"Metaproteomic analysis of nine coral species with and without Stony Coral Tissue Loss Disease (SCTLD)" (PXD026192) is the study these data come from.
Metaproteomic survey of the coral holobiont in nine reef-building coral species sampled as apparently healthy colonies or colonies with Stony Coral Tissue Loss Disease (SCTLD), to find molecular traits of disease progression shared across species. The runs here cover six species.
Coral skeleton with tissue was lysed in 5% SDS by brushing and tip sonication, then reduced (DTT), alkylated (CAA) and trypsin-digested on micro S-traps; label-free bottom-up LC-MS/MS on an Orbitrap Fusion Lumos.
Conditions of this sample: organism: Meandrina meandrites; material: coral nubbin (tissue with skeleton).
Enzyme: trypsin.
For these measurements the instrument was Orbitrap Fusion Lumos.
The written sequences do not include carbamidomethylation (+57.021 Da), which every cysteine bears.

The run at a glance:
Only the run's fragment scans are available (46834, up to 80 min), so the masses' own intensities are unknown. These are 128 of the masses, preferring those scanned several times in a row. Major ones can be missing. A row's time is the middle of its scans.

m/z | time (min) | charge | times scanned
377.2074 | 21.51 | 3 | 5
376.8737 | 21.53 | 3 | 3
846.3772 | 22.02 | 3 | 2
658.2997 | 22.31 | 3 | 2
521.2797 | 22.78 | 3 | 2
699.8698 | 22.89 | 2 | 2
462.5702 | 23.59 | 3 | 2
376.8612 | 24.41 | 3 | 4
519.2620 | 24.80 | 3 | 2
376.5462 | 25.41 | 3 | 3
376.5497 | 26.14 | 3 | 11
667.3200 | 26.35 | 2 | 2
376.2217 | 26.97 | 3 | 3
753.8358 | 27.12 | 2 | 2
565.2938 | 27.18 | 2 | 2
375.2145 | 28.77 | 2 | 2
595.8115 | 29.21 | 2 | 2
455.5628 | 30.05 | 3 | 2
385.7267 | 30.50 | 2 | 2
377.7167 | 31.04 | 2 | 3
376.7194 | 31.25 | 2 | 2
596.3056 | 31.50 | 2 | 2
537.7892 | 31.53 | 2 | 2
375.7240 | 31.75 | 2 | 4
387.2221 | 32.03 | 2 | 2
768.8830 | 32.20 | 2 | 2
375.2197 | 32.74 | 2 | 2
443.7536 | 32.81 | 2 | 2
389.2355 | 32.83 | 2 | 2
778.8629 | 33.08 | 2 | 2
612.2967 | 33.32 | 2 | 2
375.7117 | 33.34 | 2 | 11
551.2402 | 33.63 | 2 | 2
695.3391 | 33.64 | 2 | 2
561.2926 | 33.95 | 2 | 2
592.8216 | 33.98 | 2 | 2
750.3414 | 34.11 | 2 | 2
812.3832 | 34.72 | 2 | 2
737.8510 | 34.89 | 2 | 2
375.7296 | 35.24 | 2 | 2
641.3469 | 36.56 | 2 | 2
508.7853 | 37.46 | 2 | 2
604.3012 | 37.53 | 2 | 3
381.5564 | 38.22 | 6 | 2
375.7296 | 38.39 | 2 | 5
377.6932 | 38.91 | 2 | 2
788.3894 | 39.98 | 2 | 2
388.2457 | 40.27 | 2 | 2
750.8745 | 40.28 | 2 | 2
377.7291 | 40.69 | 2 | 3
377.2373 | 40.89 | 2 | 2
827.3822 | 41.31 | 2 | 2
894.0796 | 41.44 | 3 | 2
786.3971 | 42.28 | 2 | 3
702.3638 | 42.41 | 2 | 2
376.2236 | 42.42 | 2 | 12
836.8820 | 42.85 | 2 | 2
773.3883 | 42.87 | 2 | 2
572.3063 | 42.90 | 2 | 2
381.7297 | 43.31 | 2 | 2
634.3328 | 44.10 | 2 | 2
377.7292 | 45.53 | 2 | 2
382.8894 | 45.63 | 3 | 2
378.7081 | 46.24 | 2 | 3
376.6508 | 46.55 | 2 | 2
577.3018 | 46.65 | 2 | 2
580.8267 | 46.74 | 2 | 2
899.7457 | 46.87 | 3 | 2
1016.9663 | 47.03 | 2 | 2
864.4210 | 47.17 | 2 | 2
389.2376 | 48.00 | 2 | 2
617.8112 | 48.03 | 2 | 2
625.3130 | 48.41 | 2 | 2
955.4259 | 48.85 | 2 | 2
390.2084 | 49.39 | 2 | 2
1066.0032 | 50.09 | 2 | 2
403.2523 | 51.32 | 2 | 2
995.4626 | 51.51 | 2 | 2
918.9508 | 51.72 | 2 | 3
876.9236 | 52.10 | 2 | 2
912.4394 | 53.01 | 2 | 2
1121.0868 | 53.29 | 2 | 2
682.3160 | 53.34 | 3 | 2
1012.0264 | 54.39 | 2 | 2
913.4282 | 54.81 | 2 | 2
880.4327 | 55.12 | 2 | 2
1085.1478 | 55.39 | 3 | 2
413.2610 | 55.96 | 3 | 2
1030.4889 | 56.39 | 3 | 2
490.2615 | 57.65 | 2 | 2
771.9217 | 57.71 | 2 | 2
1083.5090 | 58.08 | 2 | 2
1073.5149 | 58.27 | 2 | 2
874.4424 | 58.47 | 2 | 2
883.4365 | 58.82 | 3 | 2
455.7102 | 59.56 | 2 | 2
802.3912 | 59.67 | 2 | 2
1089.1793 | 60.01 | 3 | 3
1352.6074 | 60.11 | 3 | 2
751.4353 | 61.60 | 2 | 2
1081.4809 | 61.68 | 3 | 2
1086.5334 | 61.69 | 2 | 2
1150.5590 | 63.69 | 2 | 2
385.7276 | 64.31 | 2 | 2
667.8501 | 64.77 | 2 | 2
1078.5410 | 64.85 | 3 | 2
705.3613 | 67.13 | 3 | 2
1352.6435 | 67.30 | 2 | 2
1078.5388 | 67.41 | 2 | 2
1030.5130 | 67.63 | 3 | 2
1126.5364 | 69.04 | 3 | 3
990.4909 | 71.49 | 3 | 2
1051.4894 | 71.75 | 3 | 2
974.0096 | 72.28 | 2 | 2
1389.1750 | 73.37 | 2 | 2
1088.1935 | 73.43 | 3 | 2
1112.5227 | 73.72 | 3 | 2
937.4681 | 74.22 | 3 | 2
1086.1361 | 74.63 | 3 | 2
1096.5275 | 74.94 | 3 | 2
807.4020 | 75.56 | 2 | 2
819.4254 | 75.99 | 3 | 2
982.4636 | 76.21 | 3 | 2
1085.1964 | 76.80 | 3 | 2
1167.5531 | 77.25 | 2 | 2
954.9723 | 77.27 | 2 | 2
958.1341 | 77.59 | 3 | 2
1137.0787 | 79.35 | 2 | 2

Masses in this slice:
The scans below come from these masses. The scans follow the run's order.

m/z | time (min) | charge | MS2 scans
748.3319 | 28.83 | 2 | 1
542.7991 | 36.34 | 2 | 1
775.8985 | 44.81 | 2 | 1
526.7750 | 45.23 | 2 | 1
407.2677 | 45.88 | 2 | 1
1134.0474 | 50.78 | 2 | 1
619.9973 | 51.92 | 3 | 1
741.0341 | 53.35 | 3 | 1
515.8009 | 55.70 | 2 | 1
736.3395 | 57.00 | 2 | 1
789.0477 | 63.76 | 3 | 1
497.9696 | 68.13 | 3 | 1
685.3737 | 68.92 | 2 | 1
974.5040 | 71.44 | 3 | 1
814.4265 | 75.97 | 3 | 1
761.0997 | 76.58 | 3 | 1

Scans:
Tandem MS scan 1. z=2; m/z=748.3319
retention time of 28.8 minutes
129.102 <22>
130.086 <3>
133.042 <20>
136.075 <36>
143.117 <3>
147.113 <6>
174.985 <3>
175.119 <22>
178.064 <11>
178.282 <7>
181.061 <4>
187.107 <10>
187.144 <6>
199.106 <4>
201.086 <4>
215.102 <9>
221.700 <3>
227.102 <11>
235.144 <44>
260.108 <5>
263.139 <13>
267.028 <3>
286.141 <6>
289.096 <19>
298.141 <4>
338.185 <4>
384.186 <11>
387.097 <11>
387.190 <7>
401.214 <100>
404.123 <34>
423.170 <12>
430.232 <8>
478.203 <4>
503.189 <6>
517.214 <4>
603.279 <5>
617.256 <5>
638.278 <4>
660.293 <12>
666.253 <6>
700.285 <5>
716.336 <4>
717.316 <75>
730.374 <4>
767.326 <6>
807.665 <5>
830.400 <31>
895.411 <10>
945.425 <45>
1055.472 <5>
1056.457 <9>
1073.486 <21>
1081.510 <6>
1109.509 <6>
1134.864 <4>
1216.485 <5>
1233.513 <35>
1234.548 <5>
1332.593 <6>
Likeliest peptide: YVCQDIGGSDPER, very high, 99%
Matched peaks: 133.042: imm C(cam) | 136.075: imm Y | 175.119: y_1 | 199.106: PE-CO internal | 227.102: PE internal | 235.144: a_2 | 260.108: VC internal | 263.139: b_2 | 286.141: DIG internal | 289.096: CQ internal | 384.186: y_3-NH3 | 401.214: y_3 | 404.123: CQD internal | 423.170: b_3 | 503.189: VCQD internal | 603.279: y_5 | 617.256: y_11++ | 660.293: y_6 | 666.253: b_5 | 700.285: y_7-NH3 | 717.316: y_7 | 830.400: y_8 | 945.425: y_9 | 1055.472: y_10-H2O | 1056.457: y_10-NH3 | 1073.486: y_10 | 1216.485: y_11-NH3 | 1233.513: y_11 | 1332.593: y_12

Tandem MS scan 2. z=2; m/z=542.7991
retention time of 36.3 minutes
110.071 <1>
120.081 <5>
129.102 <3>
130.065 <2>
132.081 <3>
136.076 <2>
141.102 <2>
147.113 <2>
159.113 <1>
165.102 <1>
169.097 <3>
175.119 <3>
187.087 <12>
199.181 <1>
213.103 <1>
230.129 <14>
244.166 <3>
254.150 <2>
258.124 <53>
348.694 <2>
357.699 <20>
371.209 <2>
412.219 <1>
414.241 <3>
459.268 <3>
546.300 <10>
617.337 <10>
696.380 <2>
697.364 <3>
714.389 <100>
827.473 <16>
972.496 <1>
Likeliest peptide: AWLPASGVQR, very high, 99%
Matched peaks: 141.102: PA-CO internal | 169.097: PA internal | 175.119: y_1 | 230.129: a_2 | 258.124: b_2 | 348.694: y_7-H2O++ | 357.699: y_7++ | 371.209: b_3 | 412.219: PASGV internal | 414.241: y_8++ | 459.268: y_4 | 546.300: y_5 | 617.337: y_6 | 696.380: y_7-H2O | 697.364: y_7-NH3 | 714.389: y_7 | 827.473: y_8

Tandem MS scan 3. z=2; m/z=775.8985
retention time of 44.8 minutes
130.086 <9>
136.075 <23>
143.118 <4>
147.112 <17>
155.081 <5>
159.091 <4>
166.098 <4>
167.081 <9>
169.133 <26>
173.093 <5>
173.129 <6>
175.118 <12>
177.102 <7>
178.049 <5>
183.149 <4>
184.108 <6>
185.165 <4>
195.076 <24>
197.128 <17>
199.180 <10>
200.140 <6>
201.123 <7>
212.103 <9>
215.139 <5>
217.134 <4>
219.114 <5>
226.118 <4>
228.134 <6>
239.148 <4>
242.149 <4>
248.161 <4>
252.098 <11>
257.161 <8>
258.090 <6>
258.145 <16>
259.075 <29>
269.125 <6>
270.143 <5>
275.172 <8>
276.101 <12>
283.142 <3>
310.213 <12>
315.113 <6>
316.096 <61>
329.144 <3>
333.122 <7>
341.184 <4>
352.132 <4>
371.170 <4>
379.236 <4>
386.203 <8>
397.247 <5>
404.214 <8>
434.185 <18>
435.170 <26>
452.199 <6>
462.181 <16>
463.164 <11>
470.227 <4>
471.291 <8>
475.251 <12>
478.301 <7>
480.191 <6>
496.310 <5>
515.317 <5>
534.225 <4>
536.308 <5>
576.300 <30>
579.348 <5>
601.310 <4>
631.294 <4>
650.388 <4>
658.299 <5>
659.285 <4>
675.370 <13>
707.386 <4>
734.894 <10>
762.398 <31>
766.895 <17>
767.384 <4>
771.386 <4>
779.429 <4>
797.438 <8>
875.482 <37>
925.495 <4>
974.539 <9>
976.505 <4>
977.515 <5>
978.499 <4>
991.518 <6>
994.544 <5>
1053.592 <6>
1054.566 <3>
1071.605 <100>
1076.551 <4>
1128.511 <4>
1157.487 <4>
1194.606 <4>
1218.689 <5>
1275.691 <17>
Likeliest peptide: QMGYPVLSVTAEQK, very high, 99%
Matched peaks: 130.086: y_1-NH3 | 136.075: imm Y | 147.112: y_1 | 155.081: TA-H2O internal | 169.133: PV-CO internal | 173.093: TA internal | 173.129: LS-CO internal | 197.128: PV internal | 201.123: LS internal | 257.161: y_2-H2O | 258.145: y_2-NH3 | 275.172: y_2 | 310.213: PVL internal | 329.144: AEQ internal | 352.132: MGY internal | 386.203: y_3-H2O | 397.247: PVLS internal | 404.214: y_3 | 452.199: a_4 | 462.181: b_4-H2O | 463.164: b_4-NH3 | 475.251: y_4 | 480.191: b_4 | 496.310: PVLSV internal | 536.308: y_10++ | 576.300: y_5 | 658.299: b_6-H2O | 659.285: b_6-NH3 | 675.370: y_6 | 762.398: y_7 | 766.895: precursor-H2O++ | 767.384: precursor-NH3++ | 771.386: b_7-H2O | 875.482: y_8 | 974.539: y_9 | 1053.592: y_10-H2O | 1054.566: y_10-NH3 | 1071.605: y_10 | 1076.551: b_10

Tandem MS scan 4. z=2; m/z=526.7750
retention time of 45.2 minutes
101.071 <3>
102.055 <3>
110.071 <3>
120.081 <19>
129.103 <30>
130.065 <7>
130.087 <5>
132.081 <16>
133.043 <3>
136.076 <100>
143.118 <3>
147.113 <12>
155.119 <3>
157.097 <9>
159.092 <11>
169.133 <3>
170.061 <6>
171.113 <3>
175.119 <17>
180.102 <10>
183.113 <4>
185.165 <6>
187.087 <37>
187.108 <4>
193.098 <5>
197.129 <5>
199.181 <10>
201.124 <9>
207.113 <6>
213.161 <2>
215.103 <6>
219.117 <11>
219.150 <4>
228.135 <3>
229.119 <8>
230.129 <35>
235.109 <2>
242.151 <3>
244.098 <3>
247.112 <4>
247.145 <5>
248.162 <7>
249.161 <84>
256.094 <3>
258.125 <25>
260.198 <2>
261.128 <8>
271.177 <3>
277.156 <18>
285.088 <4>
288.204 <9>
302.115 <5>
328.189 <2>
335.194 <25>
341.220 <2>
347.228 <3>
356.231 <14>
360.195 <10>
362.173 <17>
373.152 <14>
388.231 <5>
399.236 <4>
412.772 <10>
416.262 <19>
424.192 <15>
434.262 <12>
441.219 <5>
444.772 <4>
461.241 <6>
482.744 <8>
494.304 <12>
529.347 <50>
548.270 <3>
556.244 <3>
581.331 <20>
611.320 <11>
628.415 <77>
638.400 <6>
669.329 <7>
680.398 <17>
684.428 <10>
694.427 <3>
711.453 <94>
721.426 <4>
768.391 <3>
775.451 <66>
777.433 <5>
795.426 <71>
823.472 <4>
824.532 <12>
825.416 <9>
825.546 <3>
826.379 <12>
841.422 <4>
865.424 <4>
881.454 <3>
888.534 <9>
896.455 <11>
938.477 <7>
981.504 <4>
Likeliest peptide: GVAGVLDYMK, high, 85%
Matched peaks: 129.103: a_2 | 130.087: y_1-NH3 | 136.076: imm Y | 147.113: y_1 | 157.097: b_2 | 228.135: b_3 | 261.128: y_2-NH3 | 424.192: y_3-NH3 | 441.219: y_3 | 556.244: y_4 | 669.329: y_5 | 768.391: y_6 | 825.416: y_7 | 896.455: y_8
Likely also present: YLM[Oxidation]VLQLR [z=2] - 175.119: y_1 | 277.156: b_2 | 288.204: y_2 | 416.262: y_3 | 529.347: y_4 | 628.415: y_5 | 775.451: y_6 | 888.534: y_7

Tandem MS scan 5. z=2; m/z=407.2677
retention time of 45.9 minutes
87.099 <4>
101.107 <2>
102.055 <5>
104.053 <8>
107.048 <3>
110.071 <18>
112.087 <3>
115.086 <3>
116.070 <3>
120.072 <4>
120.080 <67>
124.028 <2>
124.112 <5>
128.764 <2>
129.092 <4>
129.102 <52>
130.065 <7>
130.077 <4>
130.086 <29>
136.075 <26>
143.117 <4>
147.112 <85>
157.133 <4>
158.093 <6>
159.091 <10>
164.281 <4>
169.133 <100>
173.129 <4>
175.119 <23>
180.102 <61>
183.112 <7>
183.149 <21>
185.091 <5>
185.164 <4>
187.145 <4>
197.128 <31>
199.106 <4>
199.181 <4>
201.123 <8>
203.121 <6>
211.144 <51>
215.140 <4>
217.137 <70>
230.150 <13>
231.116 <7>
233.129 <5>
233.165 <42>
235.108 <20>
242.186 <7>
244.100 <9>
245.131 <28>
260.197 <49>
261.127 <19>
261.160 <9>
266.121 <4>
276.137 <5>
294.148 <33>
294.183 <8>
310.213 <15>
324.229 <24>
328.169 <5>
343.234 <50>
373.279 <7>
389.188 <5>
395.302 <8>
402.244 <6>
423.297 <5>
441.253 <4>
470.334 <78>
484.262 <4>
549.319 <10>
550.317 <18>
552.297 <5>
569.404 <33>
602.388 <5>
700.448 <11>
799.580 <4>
Likeliest peptide: LMVPLLK, high, 95%
Matched peaks: 101.107: imm K | 104.053: imm M | 129.102: y_1-H2O | 130.086: y_1-NH3 | 147.112: y_1 | 217.137: a_2 | 242.186: y_2-H2O | 245.131: b_2 | 260.197: y_2 | 310.213: VPL internal | 324.229: PLL internal | 328.169: MVP internal | 373.279: y_3 | 423.297: VPLL internal | 441.253: b_4 | 470.334: y_4 | 569.404: y_5 | 700.448: y_6

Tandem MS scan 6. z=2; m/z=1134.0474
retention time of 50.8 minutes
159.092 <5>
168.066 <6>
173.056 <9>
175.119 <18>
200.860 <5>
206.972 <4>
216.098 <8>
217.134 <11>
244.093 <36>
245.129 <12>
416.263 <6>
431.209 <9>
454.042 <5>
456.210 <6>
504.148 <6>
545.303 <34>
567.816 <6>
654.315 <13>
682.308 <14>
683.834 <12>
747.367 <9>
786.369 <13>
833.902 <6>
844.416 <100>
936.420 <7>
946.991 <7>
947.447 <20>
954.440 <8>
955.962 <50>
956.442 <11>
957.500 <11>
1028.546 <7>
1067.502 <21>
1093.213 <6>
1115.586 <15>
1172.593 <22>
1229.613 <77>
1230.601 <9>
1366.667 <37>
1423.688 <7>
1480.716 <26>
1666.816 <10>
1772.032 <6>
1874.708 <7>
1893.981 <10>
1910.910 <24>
Likeliest peptide: no reliable match

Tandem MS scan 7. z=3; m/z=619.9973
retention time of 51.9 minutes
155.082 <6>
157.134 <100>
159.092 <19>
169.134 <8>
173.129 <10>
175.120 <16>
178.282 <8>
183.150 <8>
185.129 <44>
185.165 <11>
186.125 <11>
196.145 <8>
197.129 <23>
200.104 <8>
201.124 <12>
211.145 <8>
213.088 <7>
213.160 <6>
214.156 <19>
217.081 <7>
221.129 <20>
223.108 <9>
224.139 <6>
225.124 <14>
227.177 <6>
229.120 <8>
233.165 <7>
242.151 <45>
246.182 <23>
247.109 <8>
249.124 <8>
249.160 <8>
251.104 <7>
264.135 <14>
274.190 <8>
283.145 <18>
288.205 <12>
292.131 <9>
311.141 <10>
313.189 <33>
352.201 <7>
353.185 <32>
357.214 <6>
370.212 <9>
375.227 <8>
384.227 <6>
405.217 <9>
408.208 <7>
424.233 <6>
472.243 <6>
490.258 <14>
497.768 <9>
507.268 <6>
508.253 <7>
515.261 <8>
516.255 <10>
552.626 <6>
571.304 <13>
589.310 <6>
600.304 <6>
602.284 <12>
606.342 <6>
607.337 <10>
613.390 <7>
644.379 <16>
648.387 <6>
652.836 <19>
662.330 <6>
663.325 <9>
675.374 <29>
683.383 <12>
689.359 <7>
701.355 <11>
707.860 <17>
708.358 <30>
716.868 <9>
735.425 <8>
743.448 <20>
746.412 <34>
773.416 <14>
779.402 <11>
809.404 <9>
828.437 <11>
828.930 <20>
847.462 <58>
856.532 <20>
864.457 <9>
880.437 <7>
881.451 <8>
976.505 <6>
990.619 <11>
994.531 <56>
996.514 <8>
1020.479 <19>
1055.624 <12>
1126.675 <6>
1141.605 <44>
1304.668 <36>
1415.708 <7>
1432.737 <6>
Likeliest peptide: ALQLQYFFTAGKDEVK, very high, 99%
Matched peaks: 157.134: a_2 | 185.129: b_2 | 186.125: GK internal | 201.124: EV-CO internal | 214.156: LQ-CO internal | 221.129: FT-CO internal | 229.120: EV internal | 242.151: LQ internal | 246.182: y_2 | 249.124: FT internal | 264.135: QY-CO internal | 283.145: YF-CO internal | 292.131: QY internal | 311.141: YF internal | 313.189: b_3 | 357.214: y_3-H2O | 370.212: QLQ internal | 375.227: y_3 | 405.217: LQY internal | 424.233: y_8++ | 472.243: y_4-H2O | 490.258: y_4 | 497.768: y_9++ | 571.304: y_10++ | 652.836: y_11++ | 675.374: y_6 | 707.860: y_12-H2O++ | 708.358: y_12-NH3++ | 716.868: y_12++ | 746.412: y_7 | 773.416: y_13++ | 828.437: y_14-H2O++ | 828.930: y_14-NH3++ | 847.462: y_8 | 994.531: y_9 | 1141.605: y_10 | 1304.668: y_11 | 1415.708: y_12-NH3 | 1432.737: y_12

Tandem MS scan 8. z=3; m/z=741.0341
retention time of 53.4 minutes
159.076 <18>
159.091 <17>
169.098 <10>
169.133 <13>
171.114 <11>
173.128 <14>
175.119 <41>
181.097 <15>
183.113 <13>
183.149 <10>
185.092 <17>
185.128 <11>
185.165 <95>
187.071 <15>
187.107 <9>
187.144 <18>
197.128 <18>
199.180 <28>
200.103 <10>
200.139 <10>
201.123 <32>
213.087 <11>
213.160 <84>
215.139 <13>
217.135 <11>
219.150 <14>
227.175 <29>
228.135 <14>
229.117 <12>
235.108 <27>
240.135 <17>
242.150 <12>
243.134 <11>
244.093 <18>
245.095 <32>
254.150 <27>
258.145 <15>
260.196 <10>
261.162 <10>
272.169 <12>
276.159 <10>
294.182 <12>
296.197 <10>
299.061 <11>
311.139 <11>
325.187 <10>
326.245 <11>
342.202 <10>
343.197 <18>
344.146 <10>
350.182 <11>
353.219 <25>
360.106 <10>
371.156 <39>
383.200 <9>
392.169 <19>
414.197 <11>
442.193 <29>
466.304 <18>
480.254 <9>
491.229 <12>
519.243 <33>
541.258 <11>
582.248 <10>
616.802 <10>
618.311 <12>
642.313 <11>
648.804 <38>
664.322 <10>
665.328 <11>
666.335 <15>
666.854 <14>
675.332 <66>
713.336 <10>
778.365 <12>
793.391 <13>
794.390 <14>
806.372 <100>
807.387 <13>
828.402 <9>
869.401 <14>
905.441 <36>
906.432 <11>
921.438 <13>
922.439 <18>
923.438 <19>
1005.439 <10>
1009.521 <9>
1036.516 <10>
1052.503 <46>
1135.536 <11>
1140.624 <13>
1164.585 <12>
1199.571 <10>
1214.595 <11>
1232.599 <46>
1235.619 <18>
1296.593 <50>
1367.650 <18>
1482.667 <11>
Likeliest peptide: no confident match

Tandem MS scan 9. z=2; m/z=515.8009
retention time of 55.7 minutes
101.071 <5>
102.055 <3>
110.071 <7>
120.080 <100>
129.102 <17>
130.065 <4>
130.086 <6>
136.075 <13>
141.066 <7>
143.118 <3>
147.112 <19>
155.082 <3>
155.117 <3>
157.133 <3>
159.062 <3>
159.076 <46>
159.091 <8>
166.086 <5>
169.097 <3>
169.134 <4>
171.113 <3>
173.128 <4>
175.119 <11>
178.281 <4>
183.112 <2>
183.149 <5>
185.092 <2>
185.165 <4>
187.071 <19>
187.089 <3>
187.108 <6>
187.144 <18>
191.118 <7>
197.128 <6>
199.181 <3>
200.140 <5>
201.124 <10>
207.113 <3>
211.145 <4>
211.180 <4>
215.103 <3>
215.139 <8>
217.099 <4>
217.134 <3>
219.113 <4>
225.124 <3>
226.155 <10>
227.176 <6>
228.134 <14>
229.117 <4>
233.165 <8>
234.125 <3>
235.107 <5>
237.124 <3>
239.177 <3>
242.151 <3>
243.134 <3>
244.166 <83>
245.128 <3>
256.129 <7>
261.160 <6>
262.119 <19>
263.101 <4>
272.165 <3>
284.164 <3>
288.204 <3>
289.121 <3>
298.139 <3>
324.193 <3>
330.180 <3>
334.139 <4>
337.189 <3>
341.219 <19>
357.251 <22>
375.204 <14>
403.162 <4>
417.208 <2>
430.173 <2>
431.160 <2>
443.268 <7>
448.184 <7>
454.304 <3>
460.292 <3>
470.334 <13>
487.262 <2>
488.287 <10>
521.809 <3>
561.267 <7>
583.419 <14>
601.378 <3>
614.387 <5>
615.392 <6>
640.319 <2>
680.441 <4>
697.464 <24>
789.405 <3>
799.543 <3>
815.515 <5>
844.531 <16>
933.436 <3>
Likeliest peptide: DAFNILLPK, very high, 99%
Matched peaks: 120.080: imm F | 129.102: y_1-H2O | 130.086: y_1-NH3 | 147.112: y_1 | 159.076: a_2 | 183.149: LP-CO internal | 187.071: b_2 | 191.118: AF-CO internal | 199.181: IL-CO internal | 200.140: NI-CO internal | 211.145: LP internal | 219.113: AF internal | 226.155: y_2-H2O | 227.176: IL internal | 228.134: NI internal | 234.125: FN-CO internal | 244.166: y_2 | 262.119: FN internal | 334.139: b_3 | 341.219: NIL internal | 357.251: y_3 | 375.204: FNI internal | 430.173: b_4-H2O | 431.160: b_4-NH3 | 448.184: b_4 | 454.304: NILL internal | 470.334: y_4 | 488.287: FNIL internal | 561.267: b_5 | 583.419: y_5 | 680.441: y_6-NH3 | 697.464: y_6 | 844.531: y_7

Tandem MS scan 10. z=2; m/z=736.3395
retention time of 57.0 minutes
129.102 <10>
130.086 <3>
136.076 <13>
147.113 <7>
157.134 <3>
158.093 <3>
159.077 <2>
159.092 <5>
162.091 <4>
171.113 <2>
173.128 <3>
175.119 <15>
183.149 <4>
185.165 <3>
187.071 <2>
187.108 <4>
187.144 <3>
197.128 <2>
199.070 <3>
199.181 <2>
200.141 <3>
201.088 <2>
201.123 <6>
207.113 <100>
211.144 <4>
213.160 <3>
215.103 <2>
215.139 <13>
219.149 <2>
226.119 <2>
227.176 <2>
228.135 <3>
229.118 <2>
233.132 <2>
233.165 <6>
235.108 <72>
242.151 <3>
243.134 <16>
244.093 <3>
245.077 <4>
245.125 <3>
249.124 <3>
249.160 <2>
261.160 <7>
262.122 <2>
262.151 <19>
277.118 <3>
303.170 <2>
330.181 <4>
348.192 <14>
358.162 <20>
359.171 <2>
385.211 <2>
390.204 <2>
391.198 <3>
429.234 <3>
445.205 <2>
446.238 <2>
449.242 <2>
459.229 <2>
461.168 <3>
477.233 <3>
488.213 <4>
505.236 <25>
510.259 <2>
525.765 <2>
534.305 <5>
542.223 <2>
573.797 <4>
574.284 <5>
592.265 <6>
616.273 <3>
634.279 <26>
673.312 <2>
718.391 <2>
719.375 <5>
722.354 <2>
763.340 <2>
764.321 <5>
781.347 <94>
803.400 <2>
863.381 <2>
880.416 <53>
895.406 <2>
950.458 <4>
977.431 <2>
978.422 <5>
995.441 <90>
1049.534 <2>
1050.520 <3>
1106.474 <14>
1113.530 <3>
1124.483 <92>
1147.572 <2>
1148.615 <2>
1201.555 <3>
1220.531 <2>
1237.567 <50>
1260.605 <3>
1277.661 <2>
Likeliest peptide: SFLEDVFENESR, very high, 99%
Matched peaks: 158.093: y_1-NH3 | 175.119: y_1 | 187.108: DV-CO internal | 207.113: a_2 | 215.103: DV internal | 215.139: LE-CO internal | 233.165: FL-CO internal | 235.108: b_2 | 243.134: LE internal | 244.093: EN internal | 245.077: ED internal | 245.125: y_2-NH3 | 249.124: FE-CO internal | 261.160: FL internal | 262.151: y_2 | 277.118: FE internal | 330.181: b_3-H2O | 348.192: b_3 | 358.162: LED internal | 390.204: FLE internal | 391.198: y_3 | 449.242: a_4 | 459.229: b_4-H2O | 477.233: b_4 | 488.213: y_4-NH3 | 505.236: y_4 | 592.265: b_5 | 616.273: y_5-H2O | 634.279: y_5 | 673.312: b_6-H2O | 763.340: y_6-H2O | 764.321: y_6-NH3 | 781.347: y_6 | 863.381: y_7-NH3 | 880.416: y_7 | 977.431: y_8-H2O | 978.422: y_8-NH3 | 995.441: y_8 | 1106.474: y_9-H2O | 1124.483: y_9 | 1220.531: y_10-NH3 | 1237.567: y_10

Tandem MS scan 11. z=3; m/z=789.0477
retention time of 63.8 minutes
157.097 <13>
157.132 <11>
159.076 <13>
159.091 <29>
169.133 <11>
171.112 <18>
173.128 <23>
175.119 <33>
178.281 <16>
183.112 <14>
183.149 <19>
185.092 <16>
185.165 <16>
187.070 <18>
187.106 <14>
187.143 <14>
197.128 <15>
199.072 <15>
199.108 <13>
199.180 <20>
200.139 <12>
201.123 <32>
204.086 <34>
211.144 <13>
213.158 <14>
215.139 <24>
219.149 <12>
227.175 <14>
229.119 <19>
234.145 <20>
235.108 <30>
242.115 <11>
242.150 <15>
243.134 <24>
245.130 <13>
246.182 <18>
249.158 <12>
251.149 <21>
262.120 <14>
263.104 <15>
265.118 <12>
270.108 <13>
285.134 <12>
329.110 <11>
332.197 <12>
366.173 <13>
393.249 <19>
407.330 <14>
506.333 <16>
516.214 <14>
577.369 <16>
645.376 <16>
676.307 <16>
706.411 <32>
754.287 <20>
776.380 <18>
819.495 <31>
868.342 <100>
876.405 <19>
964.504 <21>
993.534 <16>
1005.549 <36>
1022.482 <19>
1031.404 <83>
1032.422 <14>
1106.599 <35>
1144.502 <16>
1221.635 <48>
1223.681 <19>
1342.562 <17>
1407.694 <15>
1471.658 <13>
Likeliest peptide: LHDTN[Deamidated]GDNYLDTGELEALFVK, high, 85%; else LHDTNGDN[Deamidated]YLDTGELEALFVK, very low, 5%
Localization is not certain.
Matched peaks, taking the likeliest candidate: 197.128: y_3++ | 246.182: y_2 | 251.149: b_2 | 332.197: ALF internal | 366.173: b_3 | 393.249: y_3 | 506.333: y_4 | 577.369: y_5 | 706.411: y_6 | 819.495: y_7 | 868.342: b_8 | 1005.549: y_9 | 1031.404: b_9 | 1106.599: y_10 | 1221.635: y_11 | 1342.562: b_12-H2O

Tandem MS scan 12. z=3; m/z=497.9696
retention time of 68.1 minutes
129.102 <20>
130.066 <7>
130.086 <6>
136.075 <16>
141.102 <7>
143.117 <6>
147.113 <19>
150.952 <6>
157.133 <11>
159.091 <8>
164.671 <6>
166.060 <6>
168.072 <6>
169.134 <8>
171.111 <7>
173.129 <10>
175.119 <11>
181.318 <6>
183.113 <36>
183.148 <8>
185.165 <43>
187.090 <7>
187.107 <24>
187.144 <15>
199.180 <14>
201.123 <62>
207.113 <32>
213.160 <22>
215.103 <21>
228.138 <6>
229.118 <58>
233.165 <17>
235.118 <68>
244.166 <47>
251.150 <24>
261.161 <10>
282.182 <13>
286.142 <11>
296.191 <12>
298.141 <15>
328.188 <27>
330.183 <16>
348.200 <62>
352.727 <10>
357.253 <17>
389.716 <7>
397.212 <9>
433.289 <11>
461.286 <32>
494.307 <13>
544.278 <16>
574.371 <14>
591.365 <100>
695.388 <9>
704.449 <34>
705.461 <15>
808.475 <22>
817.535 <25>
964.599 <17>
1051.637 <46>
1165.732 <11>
Likeliest peptide: LDVISFILPHLPK, very high, 99%
Matched peaks: 129.102: y_1-H2O | 130.086: y_1-NH3 | 147.113: y_1 | 201.123: a_2 | 229.118: b_2 | 244.166: y_2 | 328.188: b_3 | 352.727: y_6++ | 357.253: y_3 | 461.286: ILPH internal | 494.307: y_4 | 591.365: y_5 | 704.449: y_6 | 817.535: y_7 | 964.599: y_8 | 1051.637: y_9

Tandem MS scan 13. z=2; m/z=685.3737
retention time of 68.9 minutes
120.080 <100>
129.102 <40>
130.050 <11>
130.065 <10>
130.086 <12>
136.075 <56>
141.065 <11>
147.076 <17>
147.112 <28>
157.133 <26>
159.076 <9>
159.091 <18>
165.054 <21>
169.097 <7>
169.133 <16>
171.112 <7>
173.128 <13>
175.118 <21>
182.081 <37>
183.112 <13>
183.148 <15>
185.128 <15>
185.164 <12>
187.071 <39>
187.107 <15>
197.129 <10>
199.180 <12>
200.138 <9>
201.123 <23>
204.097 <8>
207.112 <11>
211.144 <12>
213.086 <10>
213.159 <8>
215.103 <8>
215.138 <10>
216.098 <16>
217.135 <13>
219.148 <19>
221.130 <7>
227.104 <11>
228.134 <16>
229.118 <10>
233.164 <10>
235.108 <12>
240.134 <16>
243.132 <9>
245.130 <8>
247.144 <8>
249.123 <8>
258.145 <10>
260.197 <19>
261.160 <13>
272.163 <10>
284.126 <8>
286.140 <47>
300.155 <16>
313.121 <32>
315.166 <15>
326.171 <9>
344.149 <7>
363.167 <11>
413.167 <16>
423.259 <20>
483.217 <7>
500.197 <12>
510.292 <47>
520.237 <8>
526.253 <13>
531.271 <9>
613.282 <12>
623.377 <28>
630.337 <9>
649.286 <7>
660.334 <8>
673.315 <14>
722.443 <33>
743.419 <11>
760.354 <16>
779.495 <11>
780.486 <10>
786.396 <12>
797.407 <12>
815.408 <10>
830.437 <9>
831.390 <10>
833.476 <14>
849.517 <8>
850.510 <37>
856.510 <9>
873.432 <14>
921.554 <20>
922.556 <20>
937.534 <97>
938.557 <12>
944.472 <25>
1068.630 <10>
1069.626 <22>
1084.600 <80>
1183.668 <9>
Likeliest peptide: ADVFSQVLSYLK, very high, 99%
Matched peaks: 120.080: imm F | 129.102: y_1-H2O | 130.086: y_1-NH3 | 136.075: imm Y | 147.112: y_1 | 159.076: a_2 | 187.071: b_2 | 258.145: a_3 | 260.197: y_2 | 286.140: b_3 | 315.166: SQV internal | 363.167: FSQ internal | 423.259: y_3 | 510.292: y_4 | 520.237: b_5 | 623.377: y_5 | 722.443: y_6 | 833.476: y_7-NH3 | 850.510: y_7 | 937.534: y_8 | 1084.600: y_9 | 1183.668: y_10

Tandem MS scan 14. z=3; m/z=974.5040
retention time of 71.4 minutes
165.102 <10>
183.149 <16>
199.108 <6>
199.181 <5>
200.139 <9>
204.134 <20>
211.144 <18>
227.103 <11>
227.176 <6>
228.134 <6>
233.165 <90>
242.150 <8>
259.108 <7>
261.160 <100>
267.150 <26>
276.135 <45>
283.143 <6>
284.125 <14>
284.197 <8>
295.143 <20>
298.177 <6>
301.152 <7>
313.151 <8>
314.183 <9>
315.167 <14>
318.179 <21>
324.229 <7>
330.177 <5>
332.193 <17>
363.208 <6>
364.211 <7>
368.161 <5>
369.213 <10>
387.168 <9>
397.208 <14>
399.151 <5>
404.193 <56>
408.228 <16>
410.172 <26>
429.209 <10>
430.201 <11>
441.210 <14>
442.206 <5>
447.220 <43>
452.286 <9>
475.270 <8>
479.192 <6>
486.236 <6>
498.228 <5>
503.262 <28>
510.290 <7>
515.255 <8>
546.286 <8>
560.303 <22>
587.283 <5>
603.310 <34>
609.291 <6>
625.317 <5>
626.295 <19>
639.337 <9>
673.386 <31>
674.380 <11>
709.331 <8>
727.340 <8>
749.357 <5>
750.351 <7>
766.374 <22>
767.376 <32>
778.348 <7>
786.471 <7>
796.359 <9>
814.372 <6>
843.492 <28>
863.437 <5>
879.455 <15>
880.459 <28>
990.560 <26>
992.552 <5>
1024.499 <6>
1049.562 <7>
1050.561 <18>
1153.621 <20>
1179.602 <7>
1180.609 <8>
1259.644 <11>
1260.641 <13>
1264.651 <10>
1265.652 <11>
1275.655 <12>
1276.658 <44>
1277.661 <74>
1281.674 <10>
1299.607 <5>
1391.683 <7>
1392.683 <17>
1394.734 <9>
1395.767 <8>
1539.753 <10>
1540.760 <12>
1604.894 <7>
Likeliest peptide: FQQVPSQQ[Deamidated]GQTSPLLQYFGILLDQGK, very low, 30%; else FQQVPSQQGQ[Deamidated]TSPLLQYFGILLDQGK, very low, 30%; else FQQVPSQ[Deamidated]QGQTSPLLQYFGILLDQGK, very low, 25%
Localization is not certain.
Matched peaks, taking the likeliest candidate: 204.134: y_2 | 259.108: b_2-NH3 | 276.135: b_2 | 284.197: GIL internal | 298.177: SPL internal | 313.151: PSQ internal | 314.183: y_3-H2O | 315.167: y_3-NH3 | 318.179: FGI internal | 324.229: PLL internal | 332.193: y_3 | 368.161: YFG internal | 387.168: b_3-NH3 | 404.193: b_3 | 429.209: y_4-H2O | 447.220: y_4 | 452.286: PLLQ internal | 486.236: b_4-NH3 | 503.262: b_4 | 560.303: y_5 | 673.386: y_6 | 786.471: y_7 | 843.492: y_8 | 990.560: y_9 | 1153.621: y_10 | 1264.651: y_11-NH3 | 1265.652: y_11-NH3 M+1 | 1281.674: y_11 | 1299.607: b_12-H2O | 1604.894: y_14

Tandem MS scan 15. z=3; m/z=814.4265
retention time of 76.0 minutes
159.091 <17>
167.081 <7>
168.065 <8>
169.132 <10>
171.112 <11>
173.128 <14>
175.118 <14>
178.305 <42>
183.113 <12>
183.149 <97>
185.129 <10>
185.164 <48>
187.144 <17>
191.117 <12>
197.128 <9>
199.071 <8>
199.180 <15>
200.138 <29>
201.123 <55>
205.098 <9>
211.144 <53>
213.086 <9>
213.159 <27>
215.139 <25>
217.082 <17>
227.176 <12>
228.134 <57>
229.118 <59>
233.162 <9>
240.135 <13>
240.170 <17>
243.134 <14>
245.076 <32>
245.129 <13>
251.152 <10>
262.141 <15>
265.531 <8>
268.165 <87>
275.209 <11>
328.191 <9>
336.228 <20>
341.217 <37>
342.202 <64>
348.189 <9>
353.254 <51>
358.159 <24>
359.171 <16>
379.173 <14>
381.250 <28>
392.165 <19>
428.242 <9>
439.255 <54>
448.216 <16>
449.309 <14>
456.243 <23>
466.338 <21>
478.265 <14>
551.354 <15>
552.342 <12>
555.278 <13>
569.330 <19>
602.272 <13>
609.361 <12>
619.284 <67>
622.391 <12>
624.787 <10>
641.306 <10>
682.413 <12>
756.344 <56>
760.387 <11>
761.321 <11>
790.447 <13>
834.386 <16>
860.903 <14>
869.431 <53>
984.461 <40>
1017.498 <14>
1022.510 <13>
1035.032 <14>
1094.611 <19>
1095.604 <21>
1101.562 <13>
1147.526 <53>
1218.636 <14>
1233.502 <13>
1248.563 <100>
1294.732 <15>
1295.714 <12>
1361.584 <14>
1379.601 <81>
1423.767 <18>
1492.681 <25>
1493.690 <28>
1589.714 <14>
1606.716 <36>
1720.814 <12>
Likeliest peptide: LGPLLDILNLMTYDLHGNWDK, very high, 99%
Matched peaks: 159.091: imm W | 171.112: b_2 | 240.170: a_3 | 262.141: y_2 | 268.165: b_3 | 341.217: ILN internal | 342.202: LLD internal | 353.254: a_4 | 381.250: b_4 | 439.255: PLLD internal | 448.216: y_3 | 456.243: DILN internal | 552.342: PLLDI internal | 609.361: b_6 | 619.284: y_5 | 624.787: y_10++ | 756.344: y_6 | 869.431: y_7 | 984.461: y_8 | 1022.510: y_17-NH3++ | 1147.526: y_9 | 1248.563: y_10 | 1294.732: b_12 | 1361.584: y_11-H2O | 1379.601: y_11 | 1492.681: y_12 | 1493.690: y_12 M+1 | 1589.714: y_13-NH3 | 1606.716: y_13

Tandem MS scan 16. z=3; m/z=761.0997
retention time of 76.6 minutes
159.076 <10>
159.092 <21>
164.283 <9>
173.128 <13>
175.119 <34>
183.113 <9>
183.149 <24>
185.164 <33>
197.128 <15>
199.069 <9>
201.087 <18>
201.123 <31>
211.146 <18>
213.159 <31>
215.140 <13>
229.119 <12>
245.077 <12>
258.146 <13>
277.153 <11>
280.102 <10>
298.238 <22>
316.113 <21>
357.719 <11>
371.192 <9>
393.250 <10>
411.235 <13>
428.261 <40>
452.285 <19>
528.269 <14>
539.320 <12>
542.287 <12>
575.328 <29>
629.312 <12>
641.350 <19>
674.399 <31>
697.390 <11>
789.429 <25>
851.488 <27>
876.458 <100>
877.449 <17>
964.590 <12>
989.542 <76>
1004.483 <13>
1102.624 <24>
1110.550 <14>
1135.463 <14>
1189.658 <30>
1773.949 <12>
Likeliest peptide: LVAEDIPLLQSLLSDVFPGVR, very high, 99%
Matched peaks: 173.128: SL-CO internal | 175.119: y_1 | 183.113: SL-H2O internal | 183.149: IP-CO internal | 185.164: a_2 | 201.087: AE internal | 201.123: SL internal | 211.146: IP internal | 213.159: b_2 | 229.119: DI internal | 245.077: ED internal | 316.113: AED internal | 411.235: y_4-NH3 | 428.261: y_4 | 452.285: PLLQ internal | 528.269: b_5 | 539.320: PLLQS internal | 575.328: y_5 | 641.350: b_6 | 674.399: y_6 | 789.429: y_7 | 851.488: b_8 | 876.458: y_8 | 989.542: y_9 | 1102.624: y_10 | 1189.658: y_11

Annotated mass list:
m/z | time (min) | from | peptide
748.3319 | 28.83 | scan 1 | YVCQDIGGSDPER
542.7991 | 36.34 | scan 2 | AWLPASGVQR
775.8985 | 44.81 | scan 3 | QMGYPVLSVTAEQK
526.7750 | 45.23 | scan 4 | GVAGVLDYMK
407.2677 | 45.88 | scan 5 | LMVPLLK
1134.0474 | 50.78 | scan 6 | no label
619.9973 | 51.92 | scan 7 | ALQLQYFFTAGKDEVK
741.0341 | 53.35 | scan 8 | no label
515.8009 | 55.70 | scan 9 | DAFNILLPK
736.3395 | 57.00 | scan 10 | SFLEDVFENESR
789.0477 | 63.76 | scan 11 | LHDTN[Deamidated]GDNYLDTGELEALFVK (site uncertain)
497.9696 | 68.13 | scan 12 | LDVISFILPHLPK
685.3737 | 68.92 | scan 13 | ADVFSQVLSYLK
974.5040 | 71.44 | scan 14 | FQQVPSQQ[Deamidated]GQTSPLLQYFGILLDQGK (site uncertain)
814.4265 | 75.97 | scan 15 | LGPLLDILNLMTYDLHGNWDK
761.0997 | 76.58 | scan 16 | LVAEDIPLLQSLLSDVFPGVR